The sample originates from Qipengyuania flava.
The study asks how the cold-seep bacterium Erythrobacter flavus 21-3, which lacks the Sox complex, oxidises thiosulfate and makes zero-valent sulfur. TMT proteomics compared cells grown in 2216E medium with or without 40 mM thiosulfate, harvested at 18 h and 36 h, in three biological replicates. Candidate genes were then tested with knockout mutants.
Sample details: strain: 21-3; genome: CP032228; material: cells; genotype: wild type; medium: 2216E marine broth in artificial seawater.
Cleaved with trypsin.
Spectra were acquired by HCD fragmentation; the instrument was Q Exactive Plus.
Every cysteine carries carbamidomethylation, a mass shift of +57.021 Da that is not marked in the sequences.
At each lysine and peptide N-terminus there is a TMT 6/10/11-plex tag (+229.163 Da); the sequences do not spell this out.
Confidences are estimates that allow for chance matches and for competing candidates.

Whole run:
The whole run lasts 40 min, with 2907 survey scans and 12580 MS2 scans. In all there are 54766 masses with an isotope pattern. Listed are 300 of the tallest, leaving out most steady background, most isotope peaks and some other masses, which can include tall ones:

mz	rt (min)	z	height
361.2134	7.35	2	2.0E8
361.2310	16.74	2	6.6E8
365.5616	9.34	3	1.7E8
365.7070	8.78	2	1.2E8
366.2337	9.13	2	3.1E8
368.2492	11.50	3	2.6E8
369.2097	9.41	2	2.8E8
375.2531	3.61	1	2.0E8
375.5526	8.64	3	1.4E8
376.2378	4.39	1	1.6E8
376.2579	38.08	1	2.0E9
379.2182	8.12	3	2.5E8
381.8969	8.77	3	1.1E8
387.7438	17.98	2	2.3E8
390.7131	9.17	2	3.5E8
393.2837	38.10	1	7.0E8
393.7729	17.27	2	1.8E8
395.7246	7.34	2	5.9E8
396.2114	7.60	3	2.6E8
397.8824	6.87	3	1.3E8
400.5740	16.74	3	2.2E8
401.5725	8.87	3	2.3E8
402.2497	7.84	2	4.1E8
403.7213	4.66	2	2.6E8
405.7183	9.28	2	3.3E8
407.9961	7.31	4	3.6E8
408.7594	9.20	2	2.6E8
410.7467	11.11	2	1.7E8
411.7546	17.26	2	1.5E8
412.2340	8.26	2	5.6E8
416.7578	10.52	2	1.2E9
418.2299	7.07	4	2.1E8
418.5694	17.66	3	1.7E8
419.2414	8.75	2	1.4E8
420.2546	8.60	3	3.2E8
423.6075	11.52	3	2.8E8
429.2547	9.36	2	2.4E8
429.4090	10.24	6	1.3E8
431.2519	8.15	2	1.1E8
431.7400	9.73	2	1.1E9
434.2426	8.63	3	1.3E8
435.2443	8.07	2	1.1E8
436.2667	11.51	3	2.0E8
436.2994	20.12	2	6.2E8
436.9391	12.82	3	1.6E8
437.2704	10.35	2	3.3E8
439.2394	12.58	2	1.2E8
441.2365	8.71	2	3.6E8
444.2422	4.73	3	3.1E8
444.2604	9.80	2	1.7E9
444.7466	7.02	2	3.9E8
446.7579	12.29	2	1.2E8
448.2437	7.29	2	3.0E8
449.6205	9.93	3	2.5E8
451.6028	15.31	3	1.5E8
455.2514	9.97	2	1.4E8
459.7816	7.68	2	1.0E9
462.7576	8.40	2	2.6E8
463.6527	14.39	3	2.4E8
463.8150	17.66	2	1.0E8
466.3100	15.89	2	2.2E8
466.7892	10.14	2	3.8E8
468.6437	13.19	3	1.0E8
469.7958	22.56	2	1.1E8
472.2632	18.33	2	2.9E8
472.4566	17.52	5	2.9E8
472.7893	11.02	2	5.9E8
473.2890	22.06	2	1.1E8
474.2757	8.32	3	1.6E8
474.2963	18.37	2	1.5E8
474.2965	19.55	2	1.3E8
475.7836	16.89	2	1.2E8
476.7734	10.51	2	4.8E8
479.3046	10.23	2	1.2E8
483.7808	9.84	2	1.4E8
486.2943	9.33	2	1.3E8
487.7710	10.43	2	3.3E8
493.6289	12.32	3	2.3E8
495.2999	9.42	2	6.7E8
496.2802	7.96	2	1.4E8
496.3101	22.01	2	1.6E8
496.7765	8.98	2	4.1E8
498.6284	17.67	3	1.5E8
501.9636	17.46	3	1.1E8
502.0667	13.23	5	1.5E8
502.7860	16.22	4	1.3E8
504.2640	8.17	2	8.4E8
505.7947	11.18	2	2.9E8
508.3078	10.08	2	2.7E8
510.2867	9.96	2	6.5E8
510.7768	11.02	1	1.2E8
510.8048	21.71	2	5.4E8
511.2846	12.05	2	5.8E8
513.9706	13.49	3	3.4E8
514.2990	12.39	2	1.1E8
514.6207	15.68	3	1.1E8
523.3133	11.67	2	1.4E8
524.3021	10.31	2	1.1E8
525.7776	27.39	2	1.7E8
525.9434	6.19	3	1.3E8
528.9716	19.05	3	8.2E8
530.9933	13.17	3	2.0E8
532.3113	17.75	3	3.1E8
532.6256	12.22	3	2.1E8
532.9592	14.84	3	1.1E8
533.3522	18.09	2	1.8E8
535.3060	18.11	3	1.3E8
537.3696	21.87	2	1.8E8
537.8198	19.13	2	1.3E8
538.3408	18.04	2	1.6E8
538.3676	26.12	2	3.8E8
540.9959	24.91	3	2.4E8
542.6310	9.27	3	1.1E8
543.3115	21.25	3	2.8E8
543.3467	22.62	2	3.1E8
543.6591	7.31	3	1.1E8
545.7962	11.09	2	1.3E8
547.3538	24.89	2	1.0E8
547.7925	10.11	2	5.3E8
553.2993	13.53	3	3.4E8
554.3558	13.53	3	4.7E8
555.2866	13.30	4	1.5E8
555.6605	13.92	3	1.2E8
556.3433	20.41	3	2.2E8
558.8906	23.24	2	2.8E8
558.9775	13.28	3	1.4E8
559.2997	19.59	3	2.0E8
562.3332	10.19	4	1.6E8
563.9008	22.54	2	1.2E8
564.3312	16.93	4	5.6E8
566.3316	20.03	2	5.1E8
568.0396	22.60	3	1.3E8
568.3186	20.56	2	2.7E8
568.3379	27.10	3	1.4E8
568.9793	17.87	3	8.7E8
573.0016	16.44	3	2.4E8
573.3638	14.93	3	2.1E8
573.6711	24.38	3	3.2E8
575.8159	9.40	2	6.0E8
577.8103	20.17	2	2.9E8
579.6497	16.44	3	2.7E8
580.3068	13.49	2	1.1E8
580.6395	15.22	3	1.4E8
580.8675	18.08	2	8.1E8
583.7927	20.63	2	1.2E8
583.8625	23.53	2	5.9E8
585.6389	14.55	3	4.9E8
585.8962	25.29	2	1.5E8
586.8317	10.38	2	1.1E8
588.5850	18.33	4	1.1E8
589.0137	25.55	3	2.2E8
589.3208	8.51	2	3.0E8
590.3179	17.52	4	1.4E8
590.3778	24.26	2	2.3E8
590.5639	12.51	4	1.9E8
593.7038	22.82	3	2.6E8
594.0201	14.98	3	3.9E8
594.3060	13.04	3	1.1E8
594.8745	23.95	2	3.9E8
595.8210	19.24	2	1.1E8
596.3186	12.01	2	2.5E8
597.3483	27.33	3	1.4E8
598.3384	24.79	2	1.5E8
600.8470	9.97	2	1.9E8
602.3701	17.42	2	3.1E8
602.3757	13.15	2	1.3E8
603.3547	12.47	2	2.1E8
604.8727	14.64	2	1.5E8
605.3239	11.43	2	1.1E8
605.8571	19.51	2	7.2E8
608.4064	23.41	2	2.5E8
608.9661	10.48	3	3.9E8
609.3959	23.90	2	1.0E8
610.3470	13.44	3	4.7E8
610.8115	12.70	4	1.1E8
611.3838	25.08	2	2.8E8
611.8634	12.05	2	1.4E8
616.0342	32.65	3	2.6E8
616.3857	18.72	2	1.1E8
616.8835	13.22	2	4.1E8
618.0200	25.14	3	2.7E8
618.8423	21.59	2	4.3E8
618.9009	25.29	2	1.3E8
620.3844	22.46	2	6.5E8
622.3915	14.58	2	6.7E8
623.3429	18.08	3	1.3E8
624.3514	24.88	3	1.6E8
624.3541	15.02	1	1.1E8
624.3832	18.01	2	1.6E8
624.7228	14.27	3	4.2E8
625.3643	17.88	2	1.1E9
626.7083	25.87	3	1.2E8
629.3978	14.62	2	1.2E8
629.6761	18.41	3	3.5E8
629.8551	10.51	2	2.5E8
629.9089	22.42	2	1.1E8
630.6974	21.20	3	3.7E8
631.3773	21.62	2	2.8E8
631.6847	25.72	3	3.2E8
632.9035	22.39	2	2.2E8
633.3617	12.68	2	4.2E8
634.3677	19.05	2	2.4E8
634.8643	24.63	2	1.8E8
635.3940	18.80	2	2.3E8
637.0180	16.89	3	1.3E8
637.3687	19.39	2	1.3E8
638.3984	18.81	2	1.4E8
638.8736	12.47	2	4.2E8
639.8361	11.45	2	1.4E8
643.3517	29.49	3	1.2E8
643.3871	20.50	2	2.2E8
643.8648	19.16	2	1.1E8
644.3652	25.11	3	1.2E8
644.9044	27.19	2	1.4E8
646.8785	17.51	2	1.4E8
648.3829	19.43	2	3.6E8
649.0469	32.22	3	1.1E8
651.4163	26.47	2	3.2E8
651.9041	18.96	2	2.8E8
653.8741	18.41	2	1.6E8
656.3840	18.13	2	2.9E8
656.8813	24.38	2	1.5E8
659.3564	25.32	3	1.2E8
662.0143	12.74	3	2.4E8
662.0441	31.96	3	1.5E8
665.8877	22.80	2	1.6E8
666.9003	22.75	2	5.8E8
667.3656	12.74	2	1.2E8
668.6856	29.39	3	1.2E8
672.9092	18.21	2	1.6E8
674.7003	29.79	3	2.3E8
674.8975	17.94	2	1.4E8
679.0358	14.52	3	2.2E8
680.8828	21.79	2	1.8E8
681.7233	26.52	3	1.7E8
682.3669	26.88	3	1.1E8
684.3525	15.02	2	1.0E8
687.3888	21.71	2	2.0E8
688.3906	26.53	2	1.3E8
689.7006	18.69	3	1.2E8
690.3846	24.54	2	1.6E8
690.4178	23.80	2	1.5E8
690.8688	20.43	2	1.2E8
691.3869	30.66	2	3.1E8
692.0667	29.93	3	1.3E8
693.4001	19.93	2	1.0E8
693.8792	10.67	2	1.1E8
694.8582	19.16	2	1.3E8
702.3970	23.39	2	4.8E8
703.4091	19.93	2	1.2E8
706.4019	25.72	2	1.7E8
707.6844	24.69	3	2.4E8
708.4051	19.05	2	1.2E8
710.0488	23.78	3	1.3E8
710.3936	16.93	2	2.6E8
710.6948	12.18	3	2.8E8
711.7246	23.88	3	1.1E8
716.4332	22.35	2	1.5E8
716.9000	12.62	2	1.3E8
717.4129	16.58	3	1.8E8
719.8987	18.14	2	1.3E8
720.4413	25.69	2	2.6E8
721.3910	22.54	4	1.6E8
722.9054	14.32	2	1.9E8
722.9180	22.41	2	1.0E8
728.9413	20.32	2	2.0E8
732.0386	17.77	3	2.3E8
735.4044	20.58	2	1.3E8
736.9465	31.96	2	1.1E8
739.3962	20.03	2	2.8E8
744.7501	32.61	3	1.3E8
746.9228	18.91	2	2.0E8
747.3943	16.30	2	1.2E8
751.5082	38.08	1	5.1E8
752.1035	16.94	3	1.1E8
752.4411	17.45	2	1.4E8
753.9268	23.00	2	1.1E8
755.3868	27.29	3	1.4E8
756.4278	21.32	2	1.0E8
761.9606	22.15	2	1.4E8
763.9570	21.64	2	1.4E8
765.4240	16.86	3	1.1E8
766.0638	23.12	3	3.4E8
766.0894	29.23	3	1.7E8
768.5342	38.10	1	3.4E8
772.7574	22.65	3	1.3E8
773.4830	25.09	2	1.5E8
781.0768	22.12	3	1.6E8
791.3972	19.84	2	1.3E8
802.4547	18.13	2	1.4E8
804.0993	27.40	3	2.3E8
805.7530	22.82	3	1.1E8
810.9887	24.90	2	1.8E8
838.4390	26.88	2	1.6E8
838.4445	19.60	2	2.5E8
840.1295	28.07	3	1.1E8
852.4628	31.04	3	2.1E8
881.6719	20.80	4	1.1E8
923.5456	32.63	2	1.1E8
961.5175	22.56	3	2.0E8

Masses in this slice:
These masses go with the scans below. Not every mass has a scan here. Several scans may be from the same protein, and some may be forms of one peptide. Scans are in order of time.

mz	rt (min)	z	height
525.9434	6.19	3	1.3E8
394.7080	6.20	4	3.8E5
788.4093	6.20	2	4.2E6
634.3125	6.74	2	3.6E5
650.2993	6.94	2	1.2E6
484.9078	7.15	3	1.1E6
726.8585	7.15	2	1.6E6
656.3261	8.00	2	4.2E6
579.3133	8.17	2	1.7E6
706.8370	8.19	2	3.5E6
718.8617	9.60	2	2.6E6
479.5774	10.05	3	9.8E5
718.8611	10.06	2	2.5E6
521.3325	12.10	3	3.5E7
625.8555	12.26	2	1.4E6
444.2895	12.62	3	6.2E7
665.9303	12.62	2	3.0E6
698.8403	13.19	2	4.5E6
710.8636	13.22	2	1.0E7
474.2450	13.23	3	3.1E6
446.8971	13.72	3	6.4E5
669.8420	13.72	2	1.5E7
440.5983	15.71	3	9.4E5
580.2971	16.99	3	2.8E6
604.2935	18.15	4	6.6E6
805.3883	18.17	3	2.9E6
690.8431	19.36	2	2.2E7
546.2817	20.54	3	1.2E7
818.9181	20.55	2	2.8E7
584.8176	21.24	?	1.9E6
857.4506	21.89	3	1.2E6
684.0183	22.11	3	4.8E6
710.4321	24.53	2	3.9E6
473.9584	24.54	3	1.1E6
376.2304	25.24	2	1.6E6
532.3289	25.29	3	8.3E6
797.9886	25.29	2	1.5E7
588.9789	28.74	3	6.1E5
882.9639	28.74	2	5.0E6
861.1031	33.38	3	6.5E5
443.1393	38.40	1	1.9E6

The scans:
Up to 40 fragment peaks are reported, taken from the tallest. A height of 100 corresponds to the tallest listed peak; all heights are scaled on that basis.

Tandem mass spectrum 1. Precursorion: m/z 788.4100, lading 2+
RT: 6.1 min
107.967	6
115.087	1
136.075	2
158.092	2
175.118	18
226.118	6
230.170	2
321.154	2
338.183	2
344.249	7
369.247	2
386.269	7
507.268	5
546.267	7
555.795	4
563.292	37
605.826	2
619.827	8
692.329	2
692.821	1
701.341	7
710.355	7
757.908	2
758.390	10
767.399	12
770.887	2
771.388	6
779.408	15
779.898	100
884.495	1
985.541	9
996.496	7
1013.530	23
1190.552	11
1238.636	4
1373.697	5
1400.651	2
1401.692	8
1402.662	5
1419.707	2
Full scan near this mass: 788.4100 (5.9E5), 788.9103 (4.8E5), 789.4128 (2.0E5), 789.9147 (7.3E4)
Top hit: RGGQQQEPQYR (confidence 99%)
Source protein: Probable periplasmic serine endoprotease DegP-like (D0Y83_15700, A0A5P6NFQ4, Qipengyuania flava)
Identified fragments: 175.118: y1, 338.183: y2, 563.292: y4, 692.329: y5, 1190.552: y10, 386.269: b1, 884.495: b6, 1013.530: b7, 507.268: b7^2+, 555.795: b8^2+, 1238.636: b9, 619.827: b9^2+, 1401.692: b10, 158.092: y1-NH3, 321.154: y2-NH3, 546.267: y4-NH3, 996.496: b7-NH3, 985.541: a7, 779.408: precursor-H2O^2+, 779.898: precursor-NH3^2+, 226.118: internal PQ, 136.075: imm(Y), 230.170: cleaved tag

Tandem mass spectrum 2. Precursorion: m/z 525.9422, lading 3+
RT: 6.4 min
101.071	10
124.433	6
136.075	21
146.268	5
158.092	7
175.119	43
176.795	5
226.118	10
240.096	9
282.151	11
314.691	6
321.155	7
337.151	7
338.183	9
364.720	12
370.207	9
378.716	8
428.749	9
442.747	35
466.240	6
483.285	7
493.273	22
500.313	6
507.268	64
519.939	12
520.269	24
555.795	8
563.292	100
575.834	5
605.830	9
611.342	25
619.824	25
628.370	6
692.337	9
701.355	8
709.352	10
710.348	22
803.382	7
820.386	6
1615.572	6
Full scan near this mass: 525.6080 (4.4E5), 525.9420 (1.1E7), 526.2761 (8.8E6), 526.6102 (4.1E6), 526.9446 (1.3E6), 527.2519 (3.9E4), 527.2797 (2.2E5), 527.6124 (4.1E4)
The same neutral mass as scan 1, in a different charge state and at about the same time. The peaks in common include that scan's b7^2+, b8^2+, b9^2+, y1, y2, y4 and y5.
Top hit: RGGQQQEPQYR (confidence 99%)
Source protein: Probable periplasmic serine endoprotease DegP-like (D0Y83_15700, A0A5P6NFQ4, Qipengyuania flava)
Identified fragments: 175.119: y1, 338.183: y2, 466.240: y3, 563.292: y4, 282.151: y4^2+, 692.337: y5, 820.386: y6, 500.313: b3, 628.370: b4, 314.691: b4^2+, 378.716: b5^2+, 442.747: b6^2+, 507.268: b7^2+, 555.795: b8^2+, 619.824: b9^2+, 701.355: b10^2+, 158.092: y1-NH3, 321.155: y2-NH3, 483.285: b3-NH3, 611.342: b4-NH3, 370.207: b5-NH3^2+, 519.939: precursor-H2O^3+, 520.269: precursor-NH3^3+, 226.118: internal PQ, 101.071: imm(Q), 136.075: imm(Y)

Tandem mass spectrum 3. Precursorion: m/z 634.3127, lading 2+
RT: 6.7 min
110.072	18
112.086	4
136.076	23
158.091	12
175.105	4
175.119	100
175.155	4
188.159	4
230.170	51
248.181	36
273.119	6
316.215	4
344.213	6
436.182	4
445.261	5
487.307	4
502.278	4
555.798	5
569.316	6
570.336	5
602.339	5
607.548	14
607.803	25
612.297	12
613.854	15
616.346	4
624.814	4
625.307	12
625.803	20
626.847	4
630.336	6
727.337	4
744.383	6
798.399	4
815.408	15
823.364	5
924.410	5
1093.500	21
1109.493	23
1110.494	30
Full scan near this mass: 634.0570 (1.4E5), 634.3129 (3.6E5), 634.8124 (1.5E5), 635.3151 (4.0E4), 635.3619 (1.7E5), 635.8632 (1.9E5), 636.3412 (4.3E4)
Top hit: NTGQGGAYDR (confidence 99%)
Source protein: Probable periplasmic serine endoprotease DegP-like (D0Y83_15700, A0A5P6NFQ4, Qipengyuania flava)
Identified fragments: 175.119: y1, 823.364: y8, 924.410: y9, 344.213: b1, 445.261: b2, 502.278: b3, 630.336: b4, 744.383: b6, 815.408: b7, 1093.500: b9, 158.091: y1-NH3, 273.119: y2-NH3, 436.182: y3-NH3, 798.399: b7-NH3, 316.215: a1, 602.339: a4, 625.307: precursor-H2O^2+, 625.803: precursor-NH3^2+, 112.086: imm(R-NH3), 136.076: imm(Y), 230.170: cleaved tag

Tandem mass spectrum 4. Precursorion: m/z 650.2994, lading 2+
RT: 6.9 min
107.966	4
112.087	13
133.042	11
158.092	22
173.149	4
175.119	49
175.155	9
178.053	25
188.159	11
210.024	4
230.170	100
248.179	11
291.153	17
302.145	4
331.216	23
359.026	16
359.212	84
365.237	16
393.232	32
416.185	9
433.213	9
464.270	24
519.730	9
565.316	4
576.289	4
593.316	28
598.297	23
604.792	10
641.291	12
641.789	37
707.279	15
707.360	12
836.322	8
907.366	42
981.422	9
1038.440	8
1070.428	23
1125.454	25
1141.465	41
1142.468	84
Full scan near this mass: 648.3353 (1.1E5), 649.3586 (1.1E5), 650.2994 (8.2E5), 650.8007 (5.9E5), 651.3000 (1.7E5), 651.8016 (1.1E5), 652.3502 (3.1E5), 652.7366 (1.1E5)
Top hit: YAENCNGSR (confidence 99%)
Source protein: Phosphoribosylformylglycinamidine synthase subunit PurQ (purQ, A0A3T1CH84, Qipengyuania flava)
Identified fragments: 175.119: y1, 433.213: y4, 707.279: y6, 836.322: y7, 907.366: y8, 393.232: b1, 464.270: b2, 593.316: b3, 707.360: b4, 981.422: b6, 1038.440: b7, 158.092: y1-NH3, 302.145: y3-NH3, 416.185: y4-NH3, 365.237: a1, 565.316: a3, 641.291: precursor-H2O^2+, 641.789: precursor-NH3^2+, 112.087: imm(R-NH3), 133.042: imm(C(cam)), 230.170: cleaved tag

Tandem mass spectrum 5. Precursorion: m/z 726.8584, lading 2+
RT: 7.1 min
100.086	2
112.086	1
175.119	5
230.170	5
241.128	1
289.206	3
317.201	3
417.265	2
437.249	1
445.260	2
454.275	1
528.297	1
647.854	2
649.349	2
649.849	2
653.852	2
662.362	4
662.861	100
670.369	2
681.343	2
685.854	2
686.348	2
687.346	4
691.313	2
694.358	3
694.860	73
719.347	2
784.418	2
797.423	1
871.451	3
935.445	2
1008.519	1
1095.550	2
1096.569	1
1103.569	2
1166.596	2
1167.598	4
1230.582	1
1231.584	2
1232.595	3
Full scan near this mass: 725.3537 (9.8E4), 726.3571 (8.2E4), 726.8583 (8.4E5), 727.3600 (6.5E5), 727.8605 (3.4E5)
Top hit: SGAM[+15.9949]AANSPVM[+15.9949]R (confidence 90%)
Source protein: Phosphoribosylformylglycinamidine synthase subunit PurQ (purQ, A0A3T1CH84, Qipengyuania flava)
Identified fragments: 175.119: y1, 719.347: y6, 317.201: b1, 445.260: b3, 935.445: b8, 454.275: y4-CH4SO, 797.423: y8-CH4SO, 528.297: b4-CH4SO, 670.369: b6-CH4SO, 784.418: b7-CH4SO, 871.451: b8-CH4SO, 289.206: a1, 417.265: a3, 694.860: precursor-CH4SO^2+, 112.086: imm(R-NH3), 230.170: cleaved tag

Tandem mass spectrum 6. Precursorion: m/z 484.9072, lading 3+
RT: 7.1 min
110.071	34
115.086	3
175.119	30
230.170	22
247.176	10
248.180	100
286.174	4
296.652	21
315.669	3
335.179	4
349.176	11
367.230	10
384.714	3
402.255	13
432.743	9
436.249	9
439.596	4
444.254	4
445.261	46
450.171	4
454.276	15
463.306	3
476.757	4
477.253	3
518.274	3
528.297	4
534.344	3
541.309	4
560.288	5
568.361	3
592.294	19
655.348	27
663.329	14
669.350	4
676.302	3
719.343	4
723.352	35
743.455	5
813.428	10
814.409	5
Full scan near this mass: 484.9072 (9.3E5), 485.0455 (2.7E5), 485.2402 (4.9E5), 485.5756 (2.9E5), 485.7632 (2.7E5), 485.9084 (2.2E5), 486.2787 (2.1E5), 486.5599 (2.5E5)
The same neutral mass as scan 5, at another charge and at about the same time. The peaks in common include scan 5's b3, y1 and y6.
Top hit: SGAM[+15.9949]AANSPVM[+15.9949]R (confidence 98%)
Source protein: Phosphoribosylformylglycinamidine synthase subunit PurQ (purQ, A0A3T1CH84, Qipengyuania flava)
Identified fragments: 175.119: y1, 518.274: y4, 719.343: y6, 445.261: b3, 592.294: b4, 663.329: b5, 454.276: y4-CH4SO, 541.309: y5-CH4SO, 655.348: y6-CH4SO, 528.297: b4-CH4SO, 230.170: cleaved tag

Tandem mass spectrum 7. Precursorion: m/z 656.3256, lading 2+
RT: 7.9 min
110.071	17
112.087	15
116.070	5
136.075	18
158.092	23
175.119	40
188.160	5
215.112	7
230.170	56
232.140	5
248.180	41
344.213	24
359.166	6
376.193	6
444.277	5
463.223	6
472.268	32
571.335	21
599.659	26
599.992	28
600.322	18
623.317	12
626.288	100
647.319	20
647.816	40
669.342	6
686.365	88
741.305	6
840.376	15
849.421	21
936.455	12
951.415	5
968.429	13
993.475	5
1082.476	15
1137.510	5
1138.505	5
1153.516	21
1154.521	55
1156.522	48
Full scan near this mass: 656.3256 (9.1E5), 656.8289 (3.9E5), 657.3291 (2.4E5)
Top hit: NQVDYSGSGR (confidence 99%)
Source protein: L-aspartate oxidase (D0Y83_04425, A0A222EY23, Qipengyuania flava)
Identified fragments: 175.119: y1, 232.140: y2, 376.193: y4, 463.223: y5, 626.288: y6, 741.305: y7, 840.376: y8, 968.429: y9, 344.213: b1, 472.268: b2, 571.335: b3, 686.365: b4, 849.421: b5, 936.455: b6, 993.475: b7, 1137.510: b9, 158.092: y1-NH3, 215.112: y2-NH3, 359.166: y4-NH3, 951.415: y9-NH3, 669.342: b4-NH3, 444.277: a2, 647.319: precursor-H2O^2+, 647.816: precursor-NH3^2+, 112.087: imm(R-NH3), 136.075: imm(Y), 230.170: cleaved tag, 1138.505: b9 13C

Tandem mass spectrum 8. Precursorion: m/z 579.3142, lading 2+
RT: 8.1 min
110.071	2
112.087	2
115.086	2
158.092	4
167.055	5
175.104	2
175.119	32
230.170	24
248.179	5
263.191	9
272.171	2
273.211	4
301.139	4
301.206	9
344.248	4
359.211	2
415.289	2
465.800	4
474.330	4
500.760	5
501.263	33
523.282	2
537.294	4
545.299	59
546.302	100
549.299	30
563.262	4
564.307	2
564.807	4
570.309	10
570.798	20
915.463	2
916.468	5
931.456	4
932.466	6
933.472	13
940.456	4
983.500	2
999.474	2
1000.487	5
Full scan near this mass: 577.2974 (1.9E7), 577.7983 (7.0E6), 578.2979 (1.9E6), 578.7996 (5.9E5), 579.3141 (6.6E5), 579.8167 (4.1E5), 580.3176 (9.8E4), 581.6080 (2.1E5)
Top hit: unknown

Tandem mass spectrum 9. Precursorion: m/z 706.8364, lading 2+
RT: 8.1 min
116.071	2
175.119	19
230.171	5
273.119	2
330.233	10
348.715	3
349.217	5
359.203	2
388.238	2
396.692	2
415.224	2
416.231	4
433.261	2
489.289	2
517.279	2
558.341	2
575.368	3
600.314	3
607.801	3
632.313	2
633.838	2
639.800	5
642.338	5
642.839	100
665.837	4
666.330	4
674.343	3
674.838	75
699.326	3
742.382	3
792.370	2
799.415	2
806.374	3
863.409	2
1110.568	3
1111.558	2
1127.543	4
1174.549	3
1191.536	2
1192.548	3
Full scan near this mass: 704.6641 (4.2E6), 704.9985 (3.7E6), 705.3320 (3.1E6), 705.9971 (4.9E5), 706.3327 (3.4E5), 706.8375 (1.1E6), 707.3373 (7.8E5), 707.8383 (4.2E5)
Top hit: GETM[+15.9949]QAM[+15.9949]LDR (confidence 90%)
Source protein: Bifunctional protein GlmU (glmU, A0A5P6NDT8, Qipengyuania flava)
Identified fragments: 175.119: y1, 416.231: b2, 517.279: b3, 792.370: b5, 863.409: b6, 273.119: y2-NH3, 600.314: b4-CH4SO, 799.415: b6-CH4SO, 1174.549: b9-CH4SO, 388.238: a2, 489.289: a3, 674.838: precursor-CH4SO^2+, 230.171: cleaved tag

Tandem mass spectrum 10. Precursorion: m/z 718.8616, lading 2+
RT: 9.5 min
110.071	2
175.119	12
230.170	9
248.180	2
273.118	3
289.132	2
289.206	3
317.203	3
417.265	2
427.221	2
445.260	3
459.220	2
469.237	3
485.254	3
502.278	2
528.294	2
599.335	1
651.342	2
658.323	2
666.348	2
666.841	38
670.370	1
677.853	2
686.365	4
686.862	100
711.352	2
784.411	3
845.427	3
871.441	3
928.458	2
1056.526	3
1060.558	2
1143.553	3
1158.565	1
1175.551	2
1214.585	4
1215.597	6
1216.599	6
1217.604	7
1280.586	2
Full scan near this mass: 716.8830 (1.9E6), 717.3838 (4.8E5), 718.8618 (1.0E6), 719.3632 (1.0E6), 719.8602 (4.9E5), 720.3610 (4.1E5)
Relative to scan 6, the neutral mass is about 15.99 Da lighter. Recurring here: scan 6's b3 and y1. Moved by the same mass: that scan's y4 to 502.278.
Top hit: SGAM[+15.9949]AANSPVMR (confidence 90%)
Source protein: Phosphoribosylformylglycinamidine synthase subunit PurQ (purQ, A0A3T1CH84, Qipengyuania flava)
Identified fragments: 175.119: y1, 502.278: y4, 845.427: y8, 317.203: b1, 445.260: b3, 289.132: y2-NH3, 485.254: y4-NH3, 1056.526: y11-CH4SO, 528.294: b4-CH4SO, 599.335: b5-CH4SO, 670.370: b6-CH4SO, 784.411: b7-CH4SO, 871.441: b8-CH4SO, 289.206: a1, 417.265: a3, 686.862: precursor-CH4SO^2+, 230.170: cleaved tag

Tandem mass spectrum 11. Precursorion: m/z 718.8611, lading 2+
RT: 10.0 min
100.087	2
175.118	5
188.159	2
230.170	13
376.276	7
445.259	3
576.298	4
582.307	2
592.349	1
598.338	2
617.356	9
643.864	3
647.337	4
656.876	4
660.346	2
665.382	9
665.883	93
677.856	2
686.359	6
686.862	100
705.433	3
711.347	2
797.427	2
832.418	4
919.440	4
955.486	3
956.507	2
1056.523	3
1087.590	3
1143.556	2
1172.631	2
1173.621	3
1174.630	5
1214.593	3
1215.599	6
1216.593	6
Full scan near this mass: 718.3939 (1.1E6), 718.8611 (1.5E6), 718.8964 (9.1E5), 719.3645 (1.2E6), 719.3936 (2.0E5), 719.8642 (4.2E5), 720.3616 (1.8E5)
Relative to scan 6, the neutral mass is about 15.99 Da lighter. The peaks in common include that scan's b3 and y1. Moved by the same mass: scan 6's b4 to 576.298, b5 to 647.337.
Top hit: SGAMAANSPVM[+15.9949]R (confidence 90%)
Source protein: Phosphoribosylformylglycinamidine synthase subunit PurQ (purQ, A0A3T1CH84, Qipengyuania flava)
Identified fragments: 175.118: y1, 445.259: b3, 576.298: b4, 647.337: b5, 832.418: b7, 919.440: b8, 797.427: y8-CH4SO, 1056.523: y11-CH4SO, 686.862: precursor-CH4SO^2+, 230.170: cleaved tag

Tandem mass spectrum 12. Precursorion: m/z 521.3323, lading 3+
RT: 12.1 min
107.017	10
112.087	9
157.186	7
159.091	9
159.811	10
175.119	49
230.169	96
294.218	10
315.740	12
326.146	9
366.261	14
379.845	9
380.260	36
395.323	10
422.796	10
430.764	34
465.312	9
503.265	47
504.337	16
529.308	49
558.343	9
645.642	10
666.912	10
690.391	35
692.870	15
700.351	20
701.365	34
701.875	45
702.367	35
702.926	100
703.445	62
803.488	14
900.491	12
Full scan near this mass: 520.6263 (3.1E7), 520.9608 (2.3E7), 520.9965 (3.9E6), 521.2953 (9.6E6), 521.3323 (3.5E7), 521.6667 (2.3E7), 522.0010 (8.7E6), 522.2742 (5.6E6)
Top hit: KATLGEGAK (confidence 85%)
Source protein: Bifunctional protein GlmU (glmU, A0A5P6NDT8, Qipengyuania flava)
Identified fragments: 504.337: y3, 690.391: y5, 803.488: y6, 294.218: b1^2+, 380.260: b3^2+, 465.312: b5^2+, 558.343: b7^2+, 230.169: cleaved tag

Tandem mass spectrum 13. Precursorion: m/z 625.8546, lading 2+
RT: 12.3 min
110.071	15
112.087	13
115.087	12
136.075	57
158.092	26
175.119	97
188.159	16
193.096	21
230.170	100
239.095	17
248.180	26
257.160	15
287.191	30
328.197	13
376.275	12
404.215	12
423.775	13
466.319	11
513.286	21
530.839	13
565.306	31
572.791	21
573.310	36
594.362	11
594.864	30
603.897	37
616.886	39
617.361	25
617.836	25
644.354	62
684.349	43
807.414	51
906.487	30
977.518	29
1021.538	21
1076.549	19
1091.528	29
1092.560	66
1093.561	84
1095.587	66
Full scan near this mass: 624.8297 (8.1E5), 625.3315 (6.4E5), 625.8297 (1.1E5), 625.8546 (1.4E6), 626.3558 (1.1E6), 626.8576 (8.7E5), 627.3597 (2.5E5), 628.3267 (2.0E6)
Top hit: GSQAAYVAVR (confidence 99%)
Source protein: Probable periplasmic serine endoprotease DegP-like (D0Y83_15700, A0A5P6NFQ4, Qipengyuania flava)
Identified fragments: 175.119: y1, 287.191: b1, 573.310: b4, 644.354: b5, 807.414: b6, 906.487: b7, 977.518: b8, 158.092: y1-NH3, 257.160: y2-NH3, 328.197: y3-NH3, 112.087: imm(R-NH3), 136.075: imm(Y), 230.170: cleaved tag

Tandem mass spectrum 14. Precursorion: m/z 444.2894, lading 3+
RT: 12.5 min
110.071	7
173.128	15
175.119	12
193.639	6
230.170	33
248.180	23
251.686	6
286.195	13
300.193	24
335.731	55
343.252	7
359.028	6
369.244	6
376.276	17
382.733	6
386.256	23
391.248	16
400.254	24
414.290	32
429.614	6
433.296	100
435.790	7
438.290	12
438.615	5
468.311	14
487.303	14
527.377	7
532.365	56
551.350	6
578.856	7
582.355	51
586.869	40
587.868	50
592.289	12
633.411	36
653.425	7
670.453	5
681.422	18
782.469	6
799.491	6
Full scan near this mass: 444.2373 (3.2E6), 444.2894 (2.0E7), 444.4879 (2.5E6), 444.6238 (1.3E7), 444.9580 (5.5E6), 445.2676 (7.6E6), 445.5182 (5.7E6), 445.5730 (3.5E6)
Top hit: RVNVTVGK (confidence 99%)
Source protein: Probable periplasmic serine endoprotease DegP-like (D0Y83_15700, A0A5P6NFQ4, Qipengyuania flava)
Identified fragments: 376.276: y1, 433.296: y2, 532.365: y3, 633.411: y4, 193.639: b1^2+, 300.193: b3^2+, 799.491: b5, 400.254: b5^2+, 468.311: b2-NH3, 582.355: b3-NH3, 681.422: b4-NH3, 782.469: b5-NH3, 391.248: b5-H2O^2+, 438.290: precursor-H2O^3+, 438.615: precursor-NH3^3+, 230.170: cleaved tag

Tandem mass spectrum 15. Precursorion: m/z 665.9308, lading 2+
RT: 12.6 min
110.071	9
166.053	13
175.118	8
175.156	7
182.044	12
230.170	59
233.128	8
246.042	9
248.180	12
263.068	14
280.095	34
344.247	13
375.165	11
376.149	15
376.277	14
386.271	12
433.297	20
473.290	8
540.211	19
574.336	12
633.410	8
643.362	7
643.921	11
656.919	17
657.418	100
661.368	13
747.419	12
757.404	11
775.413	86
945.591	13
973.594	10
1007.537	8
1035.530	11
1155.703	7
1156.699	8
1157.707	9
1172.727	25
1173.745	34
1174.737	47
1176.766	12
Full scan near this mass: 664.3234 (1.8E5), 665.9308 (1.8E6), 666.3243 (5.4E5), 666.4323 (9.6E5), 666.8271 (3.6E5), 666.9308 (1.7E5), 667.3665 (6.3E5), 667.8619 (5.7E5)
Same neutral mass as scan 14, at another charge and at about the same time. The peaks in common include scan 14's y1, y2 and y4.
Top hit: RVNVTVGK (confidence 99%)
Source protein: Probable periplasmic serine endoprotease DegP-like (D0Y83_15700, A0A5P6NFQ4, Qipengyuania flava)
Identified fragments: 376.277: y1, 433.297: y2, 633.410: y4, 945.591: y7, 386.271: b1, 656.919: precursor-H2O^2+, 657.418: precursor-NH3^2+, 230.170: cleaved tag

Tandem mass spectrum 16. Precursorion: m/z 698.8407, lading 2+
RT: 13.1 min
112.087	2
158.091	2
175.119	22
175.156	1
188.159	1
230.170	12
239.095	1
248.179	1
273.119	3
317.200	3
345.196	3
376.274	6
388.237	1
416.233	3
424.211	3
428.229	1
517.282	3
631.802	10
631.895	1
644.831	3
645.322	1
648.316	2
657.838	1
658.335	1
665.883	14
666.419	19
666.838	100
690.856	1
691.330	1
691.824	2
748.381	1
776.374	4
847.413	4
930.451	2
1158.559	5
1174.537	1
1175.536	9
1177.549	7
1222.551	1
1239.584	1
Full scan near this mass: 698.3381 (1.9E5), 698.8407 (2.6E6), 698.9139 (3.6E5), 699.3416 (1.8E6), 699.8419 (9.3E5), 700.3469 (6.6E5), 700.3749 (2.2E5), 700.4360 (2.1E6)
Against scan 9, the neutral mass is about 15.99 Da lighter. Shared peaks include scan 9's b2, b3 and y1. Moved by the same mass: scan 9's b5 to 776.374, b6 to 847.413.
Top hit: GETMQAM[+15.9949]LDR (confidence 99%)
Source protein: Bifunctional protein GlmU (glmU, A0A5P6NDT8, Qipengyuania flava)
Identified fragments: 175.119: y1, 416.233: b2, 517.282: b3, 648.316: b4, 776.374: b5, 847.413: b6, 1222.551: b9, 158.091: y1-NH3, 273.119: y2-NH3, 930.451: b7-CH4SO, 1158.559: b9-CH4SO, 388.237: a2, 748.381: a5, 666.838: precursor-CH4SO^2+, 112.087: imm(R-NH3), 230.170: cleaved tag

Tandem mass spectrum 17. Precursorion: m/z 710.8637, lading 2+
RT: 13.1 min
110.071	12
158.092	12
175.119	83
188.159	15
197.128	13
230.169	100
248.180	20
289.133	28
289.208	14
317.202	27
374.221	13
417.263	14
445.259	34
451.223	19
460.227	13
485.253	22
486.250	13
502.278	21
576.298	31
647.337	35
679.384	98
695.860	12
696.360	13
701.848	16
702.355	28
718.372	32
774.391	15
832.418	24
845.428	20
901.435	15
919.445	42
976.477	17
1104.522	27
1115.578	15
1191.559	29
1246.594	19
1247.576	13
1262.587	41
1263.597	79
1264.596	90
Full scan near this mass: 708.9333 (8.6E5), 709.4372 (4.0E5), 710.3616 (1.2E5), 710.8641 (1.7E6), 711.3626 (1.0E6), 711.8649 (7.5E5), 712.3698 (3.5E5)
Relative to scan 11, this peptide measures about 15.99 Da lighter. The peaks in common include scan 11's b3, b4, b5, b7, b8 and y1.
Top hit: SGAMAANSPVMR (confidence 99%)
Source protein: Phosphoribosylformylglycinamidine synthase subunit PurQ (purQ, A0A3T1CH84, Qipengyuania flava)
Identified fragments: 175.119: y1, 502.278: y4, 774.391: y7, 845.428: y8, 976.477: y9, 1104.522: y11, 317.202: b1, 374.221: b2, 445.259: b3, 576.298: b4, 647.337: b5, 718.372: b6, 832.418: b7, 919.445: b8, 1115.578: b10, 1246.594: b11, 158.092: y1-NH3, 289.133: y2-NH3, 485.253: y4-NH3, 901.435: b8-H2O, 289.208: a1, 417.263: a3, 701.848: precursor-H2O^2+, 702.355: precursor-NH3^2+, 197.128: internal PV, 230.169: cleaved tag

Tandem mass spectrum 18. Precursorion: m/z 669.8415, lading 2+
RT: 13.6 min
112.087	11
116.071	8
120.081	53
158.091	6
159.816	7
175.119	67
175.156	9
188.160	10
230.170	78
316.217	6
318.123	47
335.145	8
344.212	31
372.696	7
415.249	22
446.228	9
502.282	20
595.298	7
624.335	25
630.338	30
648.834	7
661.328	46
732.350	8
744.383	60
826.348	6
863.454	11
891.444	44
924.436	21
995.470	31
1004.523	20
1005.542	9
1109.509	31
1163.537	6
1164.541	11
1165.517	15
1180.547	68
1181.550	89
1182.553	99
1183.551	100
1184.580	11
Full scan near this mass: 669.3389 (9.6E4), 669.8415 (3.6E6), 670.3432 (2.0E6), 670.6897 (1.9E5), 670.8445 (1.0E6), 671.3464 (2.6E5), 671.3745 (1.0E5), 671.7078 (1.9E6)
Top hit: NASQNFICR (confidence 99%)
Source protein: Phosphoribosylformylglycinamidine synthase subunit PurQ (purQ, A0A3T1CH84, Qipengyuania flava)
Identified fragments: 175.119: y1, 335.145: y2, 595.298: y4, 924.436: y7, 995.470: y8, 344.212: b1, 415.249: b2, 502.282: b3, 630.338: b4, 744.383: b5, 891.444: b6, 1004.523: b7, 158.091: y1-NH3, 318.123: y2-NH3, 316.217: a1, 863.454: a6, 661.328: precursor-NH3^2+, 112.087: imm(R-NH3), 120.081: imm(F), 230.170: cleaved tag

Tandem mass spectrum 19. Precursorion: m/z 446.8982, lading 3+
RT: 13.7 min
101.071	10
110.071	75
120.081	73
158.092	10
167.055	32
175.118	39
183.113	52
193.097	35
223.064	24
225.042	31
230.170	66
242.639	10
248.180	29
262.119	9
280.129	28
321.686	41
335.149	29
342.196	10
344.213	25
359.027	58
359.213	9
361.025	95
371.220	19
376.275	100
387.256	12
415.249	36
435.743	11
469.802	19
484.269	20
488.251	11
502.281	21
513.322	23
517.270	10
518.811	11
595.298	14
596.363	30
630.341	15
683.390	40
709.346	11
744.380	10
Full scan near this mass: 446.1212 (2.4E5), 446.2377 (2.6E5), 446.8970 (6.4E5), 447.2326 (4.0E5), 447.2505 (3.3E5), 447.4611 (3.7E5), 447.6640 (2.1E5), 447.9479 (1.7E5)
The same neutral mass as scan 18, at another charge and at about the same time. The peaks in common include scan 18's b1, b2, b3, b4, b5, y1, y2 and y4.
Top hit: NASQNFICR (confidence 99%)
Source protein: Phosphoribosylformylglycinamidine synthase subunit PurQ (purQ, A0A3T1CH84, Qipengyuania flava)
Identified fragments: 175.118: y1, 335.149: y2, 595.298: y4, 709.346: y5, 344.213: b1, 415.249: b2, 502.281: b3, 630.341: b4, 744.380: b5, 158.092: y1-NH3, 484.269: b3-H2O, 387.256: a2, 101.071: imm(Q), 120.081: imm(F), 230.170: cleaved tag

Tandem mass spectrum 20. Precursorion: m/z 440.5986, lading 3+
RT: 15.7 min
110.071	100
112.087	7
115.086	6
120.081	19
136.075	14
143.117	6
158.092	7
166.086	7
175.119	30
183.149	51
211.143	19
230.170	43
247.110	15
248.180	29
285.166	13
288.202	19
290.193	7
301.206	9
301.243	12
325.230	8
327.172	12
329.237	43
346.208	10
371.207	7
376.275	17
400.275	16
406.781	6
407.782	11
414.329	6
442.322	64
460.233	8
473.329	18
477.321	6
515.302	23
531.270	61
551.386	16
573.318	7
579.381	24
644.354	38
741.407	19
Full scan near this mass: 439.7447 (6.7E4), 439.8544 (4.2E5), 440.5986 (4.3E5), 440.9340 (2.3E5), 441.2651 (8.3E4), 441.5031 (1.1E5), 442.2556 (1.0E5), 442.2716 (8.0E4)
Top hit: VLHPIAGRPM (confidence 99%)
Source protein: Bifunctional protein GlmU (glmU, A0A5P6NDT8, Qipengyuania flava)
Identified fragments: 247.110: y2, 460.233: y4, 531.270: y5, 644.354: y6, 741.407: y7, 371.207: y7^2+, 329.237: b1, 442.322: b2, 579.381: b3, 290.193: b3^2+, 301.243: a1, 414.329: a2, 551.386: a3, 183.149: internal PI-CO, 211.143: internal PI, 285.166: internal AGR, 110.071: imm(H), 112.087: imm(R-NH3), 230.170: cleaved tag

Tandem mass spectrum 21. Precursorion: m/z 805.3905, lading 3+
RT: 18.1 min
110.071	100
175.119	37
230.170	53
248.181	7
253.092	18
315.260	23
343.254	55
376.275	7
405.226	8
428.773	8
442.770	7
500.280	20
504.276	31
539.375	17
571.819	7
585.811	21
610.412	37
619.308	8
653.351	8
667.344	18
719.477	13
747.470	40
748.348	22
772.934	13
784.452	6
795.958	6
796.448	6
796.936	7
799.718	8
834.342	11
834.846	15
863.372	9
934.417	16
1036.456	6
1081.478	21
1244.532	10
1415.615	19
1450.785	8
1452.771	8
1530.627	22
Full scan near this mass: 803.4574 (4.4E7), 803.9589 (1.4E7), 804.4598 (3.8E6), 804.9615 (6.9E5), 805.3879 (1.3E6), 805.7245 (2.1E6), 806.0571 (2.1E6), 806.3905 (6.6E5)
Top hit: IPVAHHDGNYFADEDTLDR (confidence 99%)
Source protein: Phosphoribosylformylglycinamidine synthase subunit PurQ (purQ, A0A3T1CH84, Qipengyuania flava)
Identified fragments: 175.119: y1, 504.276: y4, 619.308: y5, 748.348: y6, 863.372: y7, 934.417: y8, 1081.478: y9, 1244.532: y10, 1415.615: y12, 1530.627: y13, 834.342: y14^2+, 1036.456: y18^2+, 343.254: b1, 539.375: b3, 610.412: b4, 747.470: b5, 442.770: b6^2+, 500.280: b7^2+, 585.811: b9^2+, 667.344: b10^2+, 315.260: a1, 719.477: a5, 799.718: precursor-NH3^3+, 253.092: internal HD, 405.226: internal PVAH, 110.071: imm(H), 230.170: cleaved tag, 834.846: y14^2+ 13C

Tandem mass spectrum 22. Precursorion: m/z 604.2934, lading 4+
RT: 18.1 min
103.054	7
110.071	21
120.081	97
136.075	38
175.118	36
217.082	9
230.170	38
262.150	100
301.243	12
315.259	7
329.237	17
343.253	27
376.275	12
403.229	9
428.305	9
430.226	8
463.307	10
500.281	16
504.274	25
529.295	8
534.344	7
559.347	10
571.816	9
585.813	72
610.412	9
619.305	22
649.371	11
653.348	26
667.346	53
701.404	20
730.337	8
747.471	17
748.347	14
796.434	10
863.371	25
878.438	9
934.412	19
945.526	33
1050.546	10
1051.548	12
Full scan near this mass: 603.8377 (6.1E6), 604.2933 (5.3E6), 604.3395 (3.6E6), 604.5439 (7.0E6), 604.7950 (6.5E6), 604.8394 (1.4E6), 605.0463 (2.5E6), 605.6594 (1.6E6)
The same neutral mass as scan 21, in a different charge state and at about the same time. Shared peaks include scan 21's b9^2+, b10^2+, y1, y4, y5, y6, y7 and y8.
Top hit: IPVAHHDGNYFADEDTLDR (confidence 99%)
Source protein: Phosphoribosylformylglycinamidine synthase subunit PurQ (purQ, A0A3T1CH84, Qipengyuania flava)
Identified fragments: 175.118: y1, 403.229: y3, 504.274: y4, 619.305: y5, 748.347: y6, 863.371: y7, 934.412: y8, 343.253: b1, 610.412: b4, 747.471: b5, 500.281: b7^2+, 585.813: b9^2+, 667.346: b10^2+, 730.337: y6-H2O, 315.259: a1, 217.082: internal DT, 110.071: imm(H), 120.081: imm(F), 136.075: imm(Y), 230.170: cleaved tag

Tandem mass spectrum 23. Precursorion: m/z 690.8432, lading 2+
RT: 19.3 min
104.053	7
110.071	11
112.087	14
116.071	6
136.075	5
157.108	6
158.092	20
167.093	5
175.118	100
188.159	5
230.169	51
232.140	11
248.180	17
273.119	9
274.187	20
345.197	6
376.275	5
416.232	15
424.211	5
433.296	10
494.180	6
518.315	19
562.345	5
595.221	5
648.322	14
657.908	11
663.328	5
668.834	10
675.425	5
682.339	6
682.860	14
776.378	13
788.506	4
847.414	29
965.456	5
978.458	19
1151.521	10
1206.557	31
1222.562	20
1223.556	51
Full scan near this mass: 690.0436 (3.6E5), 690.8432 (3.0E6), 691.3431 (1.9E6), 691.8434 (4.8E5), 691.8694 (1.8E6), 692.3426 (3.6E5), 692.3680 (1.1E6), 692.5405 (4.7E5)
Relative to scan 16, this peptide measures about 15.99 Da lighter. Recurring here: scan 16's b2, b4, b5, b6 and y1. Shifted by that mass: scan 16's b9 to 1206.557.
Top hit: GETMQAMLDR (confidence 99%)
Source protein: Bifunctional protein GlmU (glmU, A0A5P6NDT8, Qipengyuania flava)
Identified fragments: 175.118: y1, 965.456: y8, 416.232: b2, 648.322: b4, 776.378: b5, 847.414: b6, 978.458: b7, 1206.557: b9, 157.108: y1-H2O, 158.092: y1-NH3, 273.119: y2-NH3, 682.339: precursor-NH3^2+, 104.053: imm(M), 112.087: imm(R-NH3), 230.169: cleaved tag

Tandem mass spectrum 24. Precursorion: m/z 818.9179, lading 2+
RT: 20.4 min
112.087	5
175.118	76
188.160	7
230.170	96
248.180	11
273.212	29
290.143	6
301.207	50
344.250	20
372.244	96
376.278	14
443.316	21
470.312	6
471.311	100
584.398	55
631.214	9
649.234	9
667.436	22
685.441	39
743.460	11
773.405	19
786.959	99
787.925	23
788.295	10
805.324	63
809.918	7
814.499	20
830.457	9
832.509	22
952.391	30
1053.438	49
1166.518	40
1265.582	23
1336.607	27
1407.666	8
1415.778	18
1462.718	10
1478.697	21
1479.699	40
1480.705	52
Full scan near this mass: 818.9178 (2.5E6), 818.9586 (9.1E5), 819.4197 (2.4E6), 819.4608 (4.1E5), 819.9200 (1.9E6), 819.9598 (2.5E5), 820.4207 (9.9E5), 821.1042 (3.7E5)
Top hit: AAVITFPGSNCDR (confidence 99%)
Source protein: Phosphoribosylformylglycinamidine synthase subunit PurQ (purQ, A0A3T1CH84, Qipengyuania flava)
Identified fragments: 175.118: y1, 290.143: y2, 805.324: y7, 952.391: y8, 1053.438: y9, 1166.518: y10, 1265.582: y11, 301.207: b1, 372.244: b2, 471.311: b3, 584.398: b4, 685.441: b5, 832.509: b6, 1462.718: b12, 788.295: y7-NH3, 667.436: b5-H2O, 814.499: b6-H2O, 273.212: a1, 344.250: a2, 443.316: a3, 809.918: precursor-H2O^2+, 631.214: internal PGSNCD, 112.087: imm(R-NH3), 230.170: cleaved tag

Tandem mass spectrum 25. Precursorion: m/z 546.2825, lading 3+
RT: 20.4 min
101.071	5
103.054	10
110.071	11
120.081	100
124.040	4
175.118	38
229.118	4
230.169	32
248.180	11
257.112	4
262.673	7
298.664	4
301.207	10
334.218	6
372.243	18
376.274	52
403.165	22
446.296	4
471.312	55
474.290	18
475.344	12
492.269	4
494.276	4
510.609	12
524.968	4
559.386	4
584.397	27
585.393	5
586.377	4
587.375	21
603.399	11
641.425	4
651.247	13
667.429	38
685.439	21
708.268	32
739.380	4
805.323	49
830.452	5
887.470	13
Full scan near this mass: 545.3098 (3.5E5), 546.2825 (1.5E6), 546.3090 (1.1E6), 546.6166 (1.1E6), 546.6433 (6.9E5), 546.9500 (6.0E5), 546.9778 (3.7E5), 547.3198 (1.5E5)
Same neutral mass as scan 24, at another charge and at about the same time. Shared peaks include that scan's b1, b2, b3, b4, b5, y1 and y7.
Top hit: AAVITFPGSNCDR (confidence 99%)
Source protein: Phosphoribosylformylglycinamidine synthase subunit PurQ (purQ, A0A3T1CH84, Qipengyuania flava)
Identified fragments: 175.118: y1, 651.247: y5, 708.268: y6, 805.323: y7, 403.165: y7^2+, 301.207: b1, 372.243: b2, 471.312: b3, 584.397: b4, 685.439: b5, 667.429: b5-H2O, 120.081: imm(F), 230.169: cleaved tag

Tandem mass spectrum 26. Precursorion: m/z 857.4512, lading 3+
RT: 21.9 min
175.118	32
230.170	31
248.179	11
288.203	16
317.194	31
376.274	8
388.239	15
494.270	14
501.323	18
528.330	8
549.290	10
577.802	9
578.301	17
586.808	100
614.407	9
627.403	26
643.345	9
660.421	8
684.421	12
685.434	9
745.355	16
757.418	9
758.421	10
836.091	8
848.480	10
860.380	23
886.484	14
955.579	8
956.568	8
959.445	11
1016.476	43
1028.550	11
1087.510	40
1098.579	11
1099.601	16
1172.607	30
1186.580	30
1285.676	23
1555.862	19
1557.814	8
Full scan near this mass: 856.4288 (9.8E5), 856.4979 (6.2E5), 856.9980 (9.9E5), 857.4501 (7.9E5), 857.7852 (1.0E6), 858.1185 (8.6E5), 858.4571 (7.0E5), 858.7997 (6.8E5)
Top hit: QLGVGSDTQGLVVAGVDQNADAAR (confidence 99%)
Source protein: Probable periplasmic serine endoprotease DegP-like (D0Y83_15700, A0A5P6NFQ4, Qipengyuania flava)
Identified fragments: 175.118: y1, 317.194: y3, 745.355: y7, 860.380: y8, 959.445: y9, 1016.476: y10, 1087.510: y11, 1186.580: y12, 528.330: b3, 627.403: b4, 684.421: b5, 886.484: b7, 1172.607: b10, 1285.676: b11, 1098.579: b9-NH3, 230.170: cleaved tag

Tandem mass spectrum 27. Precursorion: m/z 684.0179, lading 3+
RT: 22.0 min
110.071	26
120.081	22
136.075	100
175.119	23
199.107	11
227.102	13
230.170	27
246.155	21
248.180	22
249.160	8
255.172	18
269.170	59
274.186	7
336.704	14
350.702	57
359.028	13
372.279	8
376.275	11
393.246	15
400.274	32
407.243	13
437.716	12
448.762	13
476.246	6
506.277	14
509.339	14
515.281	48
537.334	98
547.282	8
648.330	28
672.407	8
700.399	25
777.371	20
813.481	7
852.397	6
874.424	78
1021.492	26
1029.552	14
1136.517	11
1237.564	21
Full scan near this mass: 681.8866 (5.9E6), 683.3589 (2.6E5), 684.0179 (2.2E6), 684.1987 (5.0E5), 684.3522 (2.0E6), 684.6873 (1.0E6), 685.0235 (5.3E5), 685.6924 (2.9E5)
Top hit: GLHYITDFPETATEAR (confidence 99%)
Source protein: L-aspartate oxidase (D0Y83_04425, A0A222EY23, Qipengyuania flava)
Identified fragments: 175.119: y1, 246.155: y2, 476.246: y4, 547.282: y5, 648.330: y6, 777.371: y7, 874.424: y8, 437.716: y8^2+, 1021.492: y9, 1136.517: y10, 1237.564: y11, 400.274: b2, 537.334: b3, 269.170: b3^2+, 700.399: b4, 350.702: b4^2+, 813.481: b5, 407.243: b5^2+, 1029.552: b7, 515.281: b7^2+, 448.762: b6-H2O^2+, 506.277: b7-H2O^2+, 372.279: a2, 509.339: a3, 199.107: internal PE-CO, 227.102: internal PE, 110.071: imm(H), 120.081: imm(F), 136.075: imm(Y), 230.170: cleaved tag

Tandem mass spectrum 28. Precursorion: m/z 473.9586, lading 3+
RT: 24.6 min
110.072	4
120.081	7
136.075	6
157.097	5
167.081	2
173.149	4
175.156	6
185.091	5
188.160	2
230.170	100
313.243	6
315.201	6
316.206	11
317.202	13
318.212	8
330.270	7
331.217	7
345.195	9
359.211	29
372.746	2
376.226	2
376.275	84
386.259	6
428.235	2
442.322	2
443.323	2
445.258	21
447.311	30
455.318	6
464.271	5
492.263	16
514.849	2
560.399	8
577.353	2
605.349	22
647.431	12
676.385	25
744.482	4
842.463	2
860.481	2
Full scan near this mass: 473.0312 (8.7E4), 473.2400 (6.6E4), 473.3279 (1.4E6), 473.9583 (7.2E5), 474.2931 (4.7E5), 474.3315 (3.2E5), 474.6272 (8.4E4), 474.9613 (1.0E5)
Top hit: DFLAPSLAK (confidence 99%)
Source protein: Acyl-CoA synthetase (D0Y83_03925, A0A5P6N923, Qipengyuania flava)
Identified fragments: 376.275: y1, 447.311: y2, 560.399: y3, 647.431: y4, 744.482: y5, 372.746: y5^2+, 345.195: b1, 492.263: b2, 605.349: b3, 676.385: b4, 860.481: b6, 842.463: b6-H2O, 317.202: a1, 464.271: a2, 577.353: a3, 157.097: internal PS-CO, 167.081: internal PS-H2O, 185.091: internal PS, 120.081: imm(F), 230.170: cleaved tag

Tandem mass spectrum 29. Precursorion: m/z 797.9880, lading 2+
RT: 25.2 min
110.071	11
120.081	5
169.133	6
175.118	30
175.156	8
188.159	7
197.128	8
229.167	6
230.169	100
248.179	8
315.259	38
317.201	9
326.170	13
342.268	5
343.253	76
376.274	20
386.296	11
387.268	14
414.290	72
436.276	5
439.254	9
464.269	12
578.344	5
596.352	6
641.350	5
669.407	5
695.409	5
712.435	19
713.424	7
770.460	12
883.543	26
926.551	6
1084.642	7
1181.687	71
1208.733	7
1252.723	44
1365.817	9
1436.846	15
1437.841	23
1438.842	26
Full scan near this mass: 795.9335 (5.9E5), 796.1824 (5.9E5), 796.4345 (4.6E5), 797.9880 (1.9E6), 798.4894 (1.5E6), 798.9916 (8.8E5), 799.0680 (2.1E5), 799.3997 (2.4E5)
Top hit: IAPGTTIPVELVR (confidence 99%)
Source protein: Probable periplasmic serine endoprotease DegP-like (D0Y83_15700, A0A5P6NFQ4, Qipengyuania flava)
Identified fragments: 175.118: y1, 387.268: y3, 712.435: y6, 1084.642: y10, 1181.687: y11, 1252.723: y12, 343.253: b1, 414.290: b2, 669.407: b5, 770.460: b6, 883.543: b7, 695.409: y6-NH3, 315.259: a1, 386.296: a2, 169.133: internal PV-CO, 197.128: internal PV, 326.170: internal PVE, 439.254: internal IPVE, 230.169: cleaved tag

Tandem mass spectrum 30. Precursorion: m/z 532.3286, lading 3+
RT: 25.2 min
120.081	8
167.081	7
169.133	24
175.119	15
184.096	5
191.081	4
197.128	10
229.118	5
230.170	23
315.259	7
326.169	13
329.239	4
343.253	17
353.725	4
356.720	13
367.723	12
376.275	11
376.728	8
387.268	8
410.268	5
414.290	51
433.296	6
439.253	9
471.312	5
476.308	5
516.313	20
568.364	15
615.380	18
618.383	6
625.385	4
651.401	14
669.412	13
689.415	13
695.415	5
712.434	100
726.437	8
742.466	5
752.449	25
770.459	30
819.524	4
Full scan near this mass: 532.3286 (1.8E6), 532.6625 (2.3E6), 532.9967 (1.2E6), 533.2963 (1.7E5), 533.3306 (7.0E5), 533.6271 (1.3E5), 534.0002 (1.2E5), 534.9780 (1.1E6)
Same neutral mass as scan 29, in a different charge state and at about the same time. Shared peaks include scan 29's b1, b2, b5, b6, y1, y3 and y6.
Top hit: IAPGTTIPVELVR (confidence 99%)
Source protein: Probable periplasmic serine endoprotease DegP-like (D0Y83_15700, A0A5P6NFQ4, Qipengyuania flava)
Identified fragments: 175.119: y1, 387.268: y3, 516.313: y4, 615.380: y5, 712.434: y6, 356.720: y6^2+, 343.253: b1, 414.290: b2, 568.364: b4, 669.412: b5, 770.459: b6, 651.401: b5-H2O, 752.449: b6-H2O, 315.259: a1, 742.466: a6, 169.133: internal PV-CO, 197.128: internal PV, 229.118: internal VE, 326.169: internal PVE, 439.253: internal IPVE, 230.170: cleaved tag

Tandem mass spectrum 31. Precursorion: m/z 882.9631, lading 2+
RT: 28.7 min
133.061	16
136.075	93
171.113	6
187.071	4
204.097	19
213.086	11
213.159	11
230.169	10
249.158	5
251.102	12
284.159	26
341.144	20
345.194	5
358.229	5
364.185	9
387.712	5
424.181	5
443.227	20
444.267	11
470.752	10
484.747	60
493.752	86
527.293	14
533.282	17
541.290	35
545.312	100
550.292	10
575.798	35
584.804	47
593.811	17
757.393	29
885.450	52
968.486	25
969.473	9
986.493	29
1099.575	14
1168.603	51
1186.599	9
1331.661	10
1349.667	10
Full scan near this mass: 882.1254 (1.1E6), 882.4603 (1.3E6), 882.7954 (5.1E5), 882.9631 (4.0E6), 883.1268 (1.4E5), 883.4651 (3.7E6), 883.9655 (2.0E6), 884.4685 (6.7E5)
Top hit: DVTPDQTLSYLVAN (confidence 99%)
Source protein: Probable periplasmic serine endoprotease DegP-like (D0Y83_15700, A0A5P6NFQ4, Qipengyuania flava)
Identified fragments: 133.061: y1, 204.097: y2, 345.194: b1, 444.267: b2, 545.312: b3, 757.393: b5, 885.450: b6, 986.493: b7, 1099.575: b8, 1186.599: b9, 1349.667: b10, 187.071: y2-NH3, 527.293: b3-H2O, 968.486: b7-H2O, 969.473: b7-NH3, 1168.603: b9-H2O, 1331.661: b10-H2O, 171.113: internal VA, 213.086: internal PD, 213.159: internal LV, 251.102: internal SY, 341.144: internal PDQ, 364.185: internal LSY, 136.075: imm(Y), 230.169: cleaved tag

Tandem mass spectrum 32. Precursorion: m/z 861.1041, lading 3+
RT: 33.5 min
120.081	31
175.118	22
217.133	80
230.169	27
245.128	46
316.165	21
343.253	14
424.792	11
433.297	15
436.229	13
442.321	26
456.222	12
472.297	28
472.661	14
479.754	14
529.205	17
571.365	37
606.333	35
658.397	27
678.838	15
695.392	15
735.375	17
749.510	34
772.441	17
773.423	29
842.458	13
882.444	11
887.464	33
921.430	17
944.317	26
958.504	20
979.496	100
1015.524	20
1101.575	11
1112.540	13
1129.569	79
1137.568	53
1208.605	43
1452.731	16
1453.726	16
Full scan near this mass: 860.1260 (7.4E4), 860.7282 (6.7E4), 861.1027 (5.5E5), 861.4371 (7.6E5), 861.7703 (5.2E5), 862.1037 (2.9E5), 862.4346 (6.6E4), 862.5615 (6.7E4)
Top hit: IEVSN[+0.9840]NAGNPFAGTPFEGLFNR (confidence 60%) / IEVSNN[+0.9840]AGNPFAGTPFEGLFNR (confidence 40%)
Localization is not certain.
Source protein: Probable periplasmic serine endoprotease DegP-like (D0Y83_15700, A0A5P6NFQ4, Qipengyuania flava)
Identified fragments under the best match: 175.118: y1, 436.229: y3, 606.333: y5, 735.375: y6, 882.444: y7, 979.496: y8, 1137.568: y10, 1208.605: y11, 1452.731: y13, 343.253: b1, 472.297: b2, 571.365: b3, 658.397: b4, 773.423: b5, 887.464: b6, 958.504: b7, 1015.524: b8, 1129.569: b9, 1112.540: b9-NH3, 1101.575: a9, 217.133: internal PF-CO, 245.128: internal PF, 316.165: internal PFA, 120.081: imm(F), 230.169: cleaved tag, 1453.726: y13 13C

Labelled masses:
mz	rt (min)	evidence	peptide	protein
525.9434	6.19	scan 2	RGGQQQEPQYR	Probable periplasmic serine endoprotease DegP-like (A0A5P6NFQ4)
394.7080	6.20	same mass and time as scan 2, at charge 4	RGGQQQEPQYR	Probable periplasmic serine endoprotease DegP-like (A0A5P6NFQ4)
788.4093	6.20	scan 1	RGGQQQEPQYR	Probable periplasmic serine endoprotease DegP-like (A0A5P6NFQ4)
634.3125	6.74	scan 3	NTGQGGAYDR	Probable periplasmic serine endoprotease DegP-like (A0A5P6NFQ4)
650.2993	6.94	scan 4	YAENCNGSR	purQ
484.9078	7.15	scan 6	SGAM[+15.9949]AANSPVM[+15.9949]R	purQ
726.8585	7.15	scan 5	SGAM[+15.9949]AANSPVM[+15.9949]R	purQ
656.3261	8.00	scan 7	NQVDYSGSGR	L-aspartate oxidase (A0A222EY23)
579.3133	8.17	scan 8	unlabelled	-
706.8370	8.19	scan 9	GETM[+15.9949]QAM[+15.9949]LDR	glmU
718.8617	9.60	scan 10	SGAM[+15.9949]AANSPVMR	purQ
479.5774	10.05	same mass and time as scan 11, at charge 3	SGAMAANSPVM[+15.9949]R	purQ
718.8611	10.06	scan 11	SGAMAANSPVM[+15.9949]R	purQ
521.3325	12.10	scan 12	KATLGEGAK	glmU
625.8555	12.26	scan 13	GSQAAYVAVR	Probable periplasmic serine endoprotease DegP-like (A0A5P6NFQ4)
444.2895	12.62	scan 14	RVNVTVGK	Probable periplasmic serine endoprotease DegP-like (A0A5P6NFQ4)
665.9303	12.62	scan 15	RVNVTVGK	Probable periplasmic serine endoprotease DegP-like (A0A5P6NFQ4)
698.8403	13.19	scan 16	GETMQAM[+15.9949]LDR	glmU
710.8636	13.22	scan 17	SGAMAANSPVMR	purQ
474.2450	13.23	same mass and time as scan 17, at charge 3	SGAMAANSPVMR	purQ
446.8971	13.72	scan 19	NASQNFICR	purQ
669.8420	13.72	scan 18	NASQNFICR	purQ
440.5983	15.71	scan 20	VLHPIAGRPM	glmU
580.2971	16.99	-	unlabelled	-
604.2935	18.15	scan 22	IPVAHHDGNYFADEDTLDR	purQ
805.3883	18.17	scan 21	IPVAHHDGNYFADEDTLDR	purQ
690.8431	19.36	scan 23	GETMQAMLDR	glmU
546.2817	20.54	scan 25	AAVITFPGSNCDR	purQ
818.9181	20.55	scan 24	AAVITFPGSNCDR	purQ
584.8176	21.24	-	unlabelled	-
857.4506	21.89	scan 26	QLGVGSDTQGLVVAGVDQNADAAR	Probable periplasmic serine endoprotease DegP-like (A0A5P6NFQ4)
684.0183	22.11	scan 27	GLHYITDFPETATEAR	L-aspartate oxidase (A0A222EY23)
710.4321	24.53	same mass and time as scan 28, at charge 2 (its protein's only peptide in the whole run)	DFLAPSLAK	Acyl-CoA synthetase (A0A5P6N923) (rests on one peptide)
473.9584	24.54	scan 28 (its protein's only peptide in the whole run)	DFLAPSLAK	Acyl-CoA synthetase (A0A5P6N923) (rests on one peptide)
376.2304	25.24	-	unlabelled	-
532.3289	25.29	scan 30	IAPGTTIPVELVR	Probable periplasmic serine endoprotease DegP-like (A0A5P6NFQ4)
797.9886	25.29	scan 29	IAPGTTIPVELVR	Probable periplasmic serine endoprotease DegP-like (A0A5P6NFQ4)
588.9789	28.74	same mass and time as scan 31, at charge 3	DVTPDQTLSYLVAN	Probable periplasmic serine endoprotease DegP-like (A0A5P6NFQ4)
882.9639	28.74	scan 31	DVTPDQTLSYLVAN	Probable periplasmic serine endoprotease DegP-like (A0A5P6NFQ4)
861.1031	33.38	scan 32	IEVSN[+0.9840]NAGNPFAGTPFEGLFNR (site uncertain)	Probable periplasmic serine endoprotease DegP-like (A0A5P6NFQ4)
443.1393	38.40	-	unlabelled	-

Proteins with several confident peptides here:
- Scans 1, 2, 3, 13, 14, 15, 26, 29, 30, 31 and 32: 8 peptides of Probable periplasmic serine endoprotease DegP-like (D0Y83_15700, A0A5P6NFQ4, Qipengyuania flava). These scans cover residues 71-103, 213-222, 342-368, 374-381, 430-453 and 499-508 of its 510 residues.
- Scans 4, 5, 6, 10, 11, 17, 18, 19, 21, 22, 24 and 25: 5 peptides of Phosphoribosylformylglycinamidine synthase subunit PurQ (purQ, A0A3T1CH84, Qipengyuania flava). These scans cover residues 5-17, 62-73, 108-116, 141-159 and 170-178 of its 225 residues.
- Scans 7 and 27: 2 peptides of L-aspartate oxidase (D0Y83_04425, A0A222EY23, Qipengyuania flava). These scans cover residues 162-171 and 507-522 of its 528 residues.
- Scans 9, 12, 16, 20 and 23: 3 peptides of Bifunctional protein GlmU (glmU, A0A5P6NDT8, Qipengyuania flava). These scans cover residues 27-36, 112-121 and 340-348 of its 454 residues.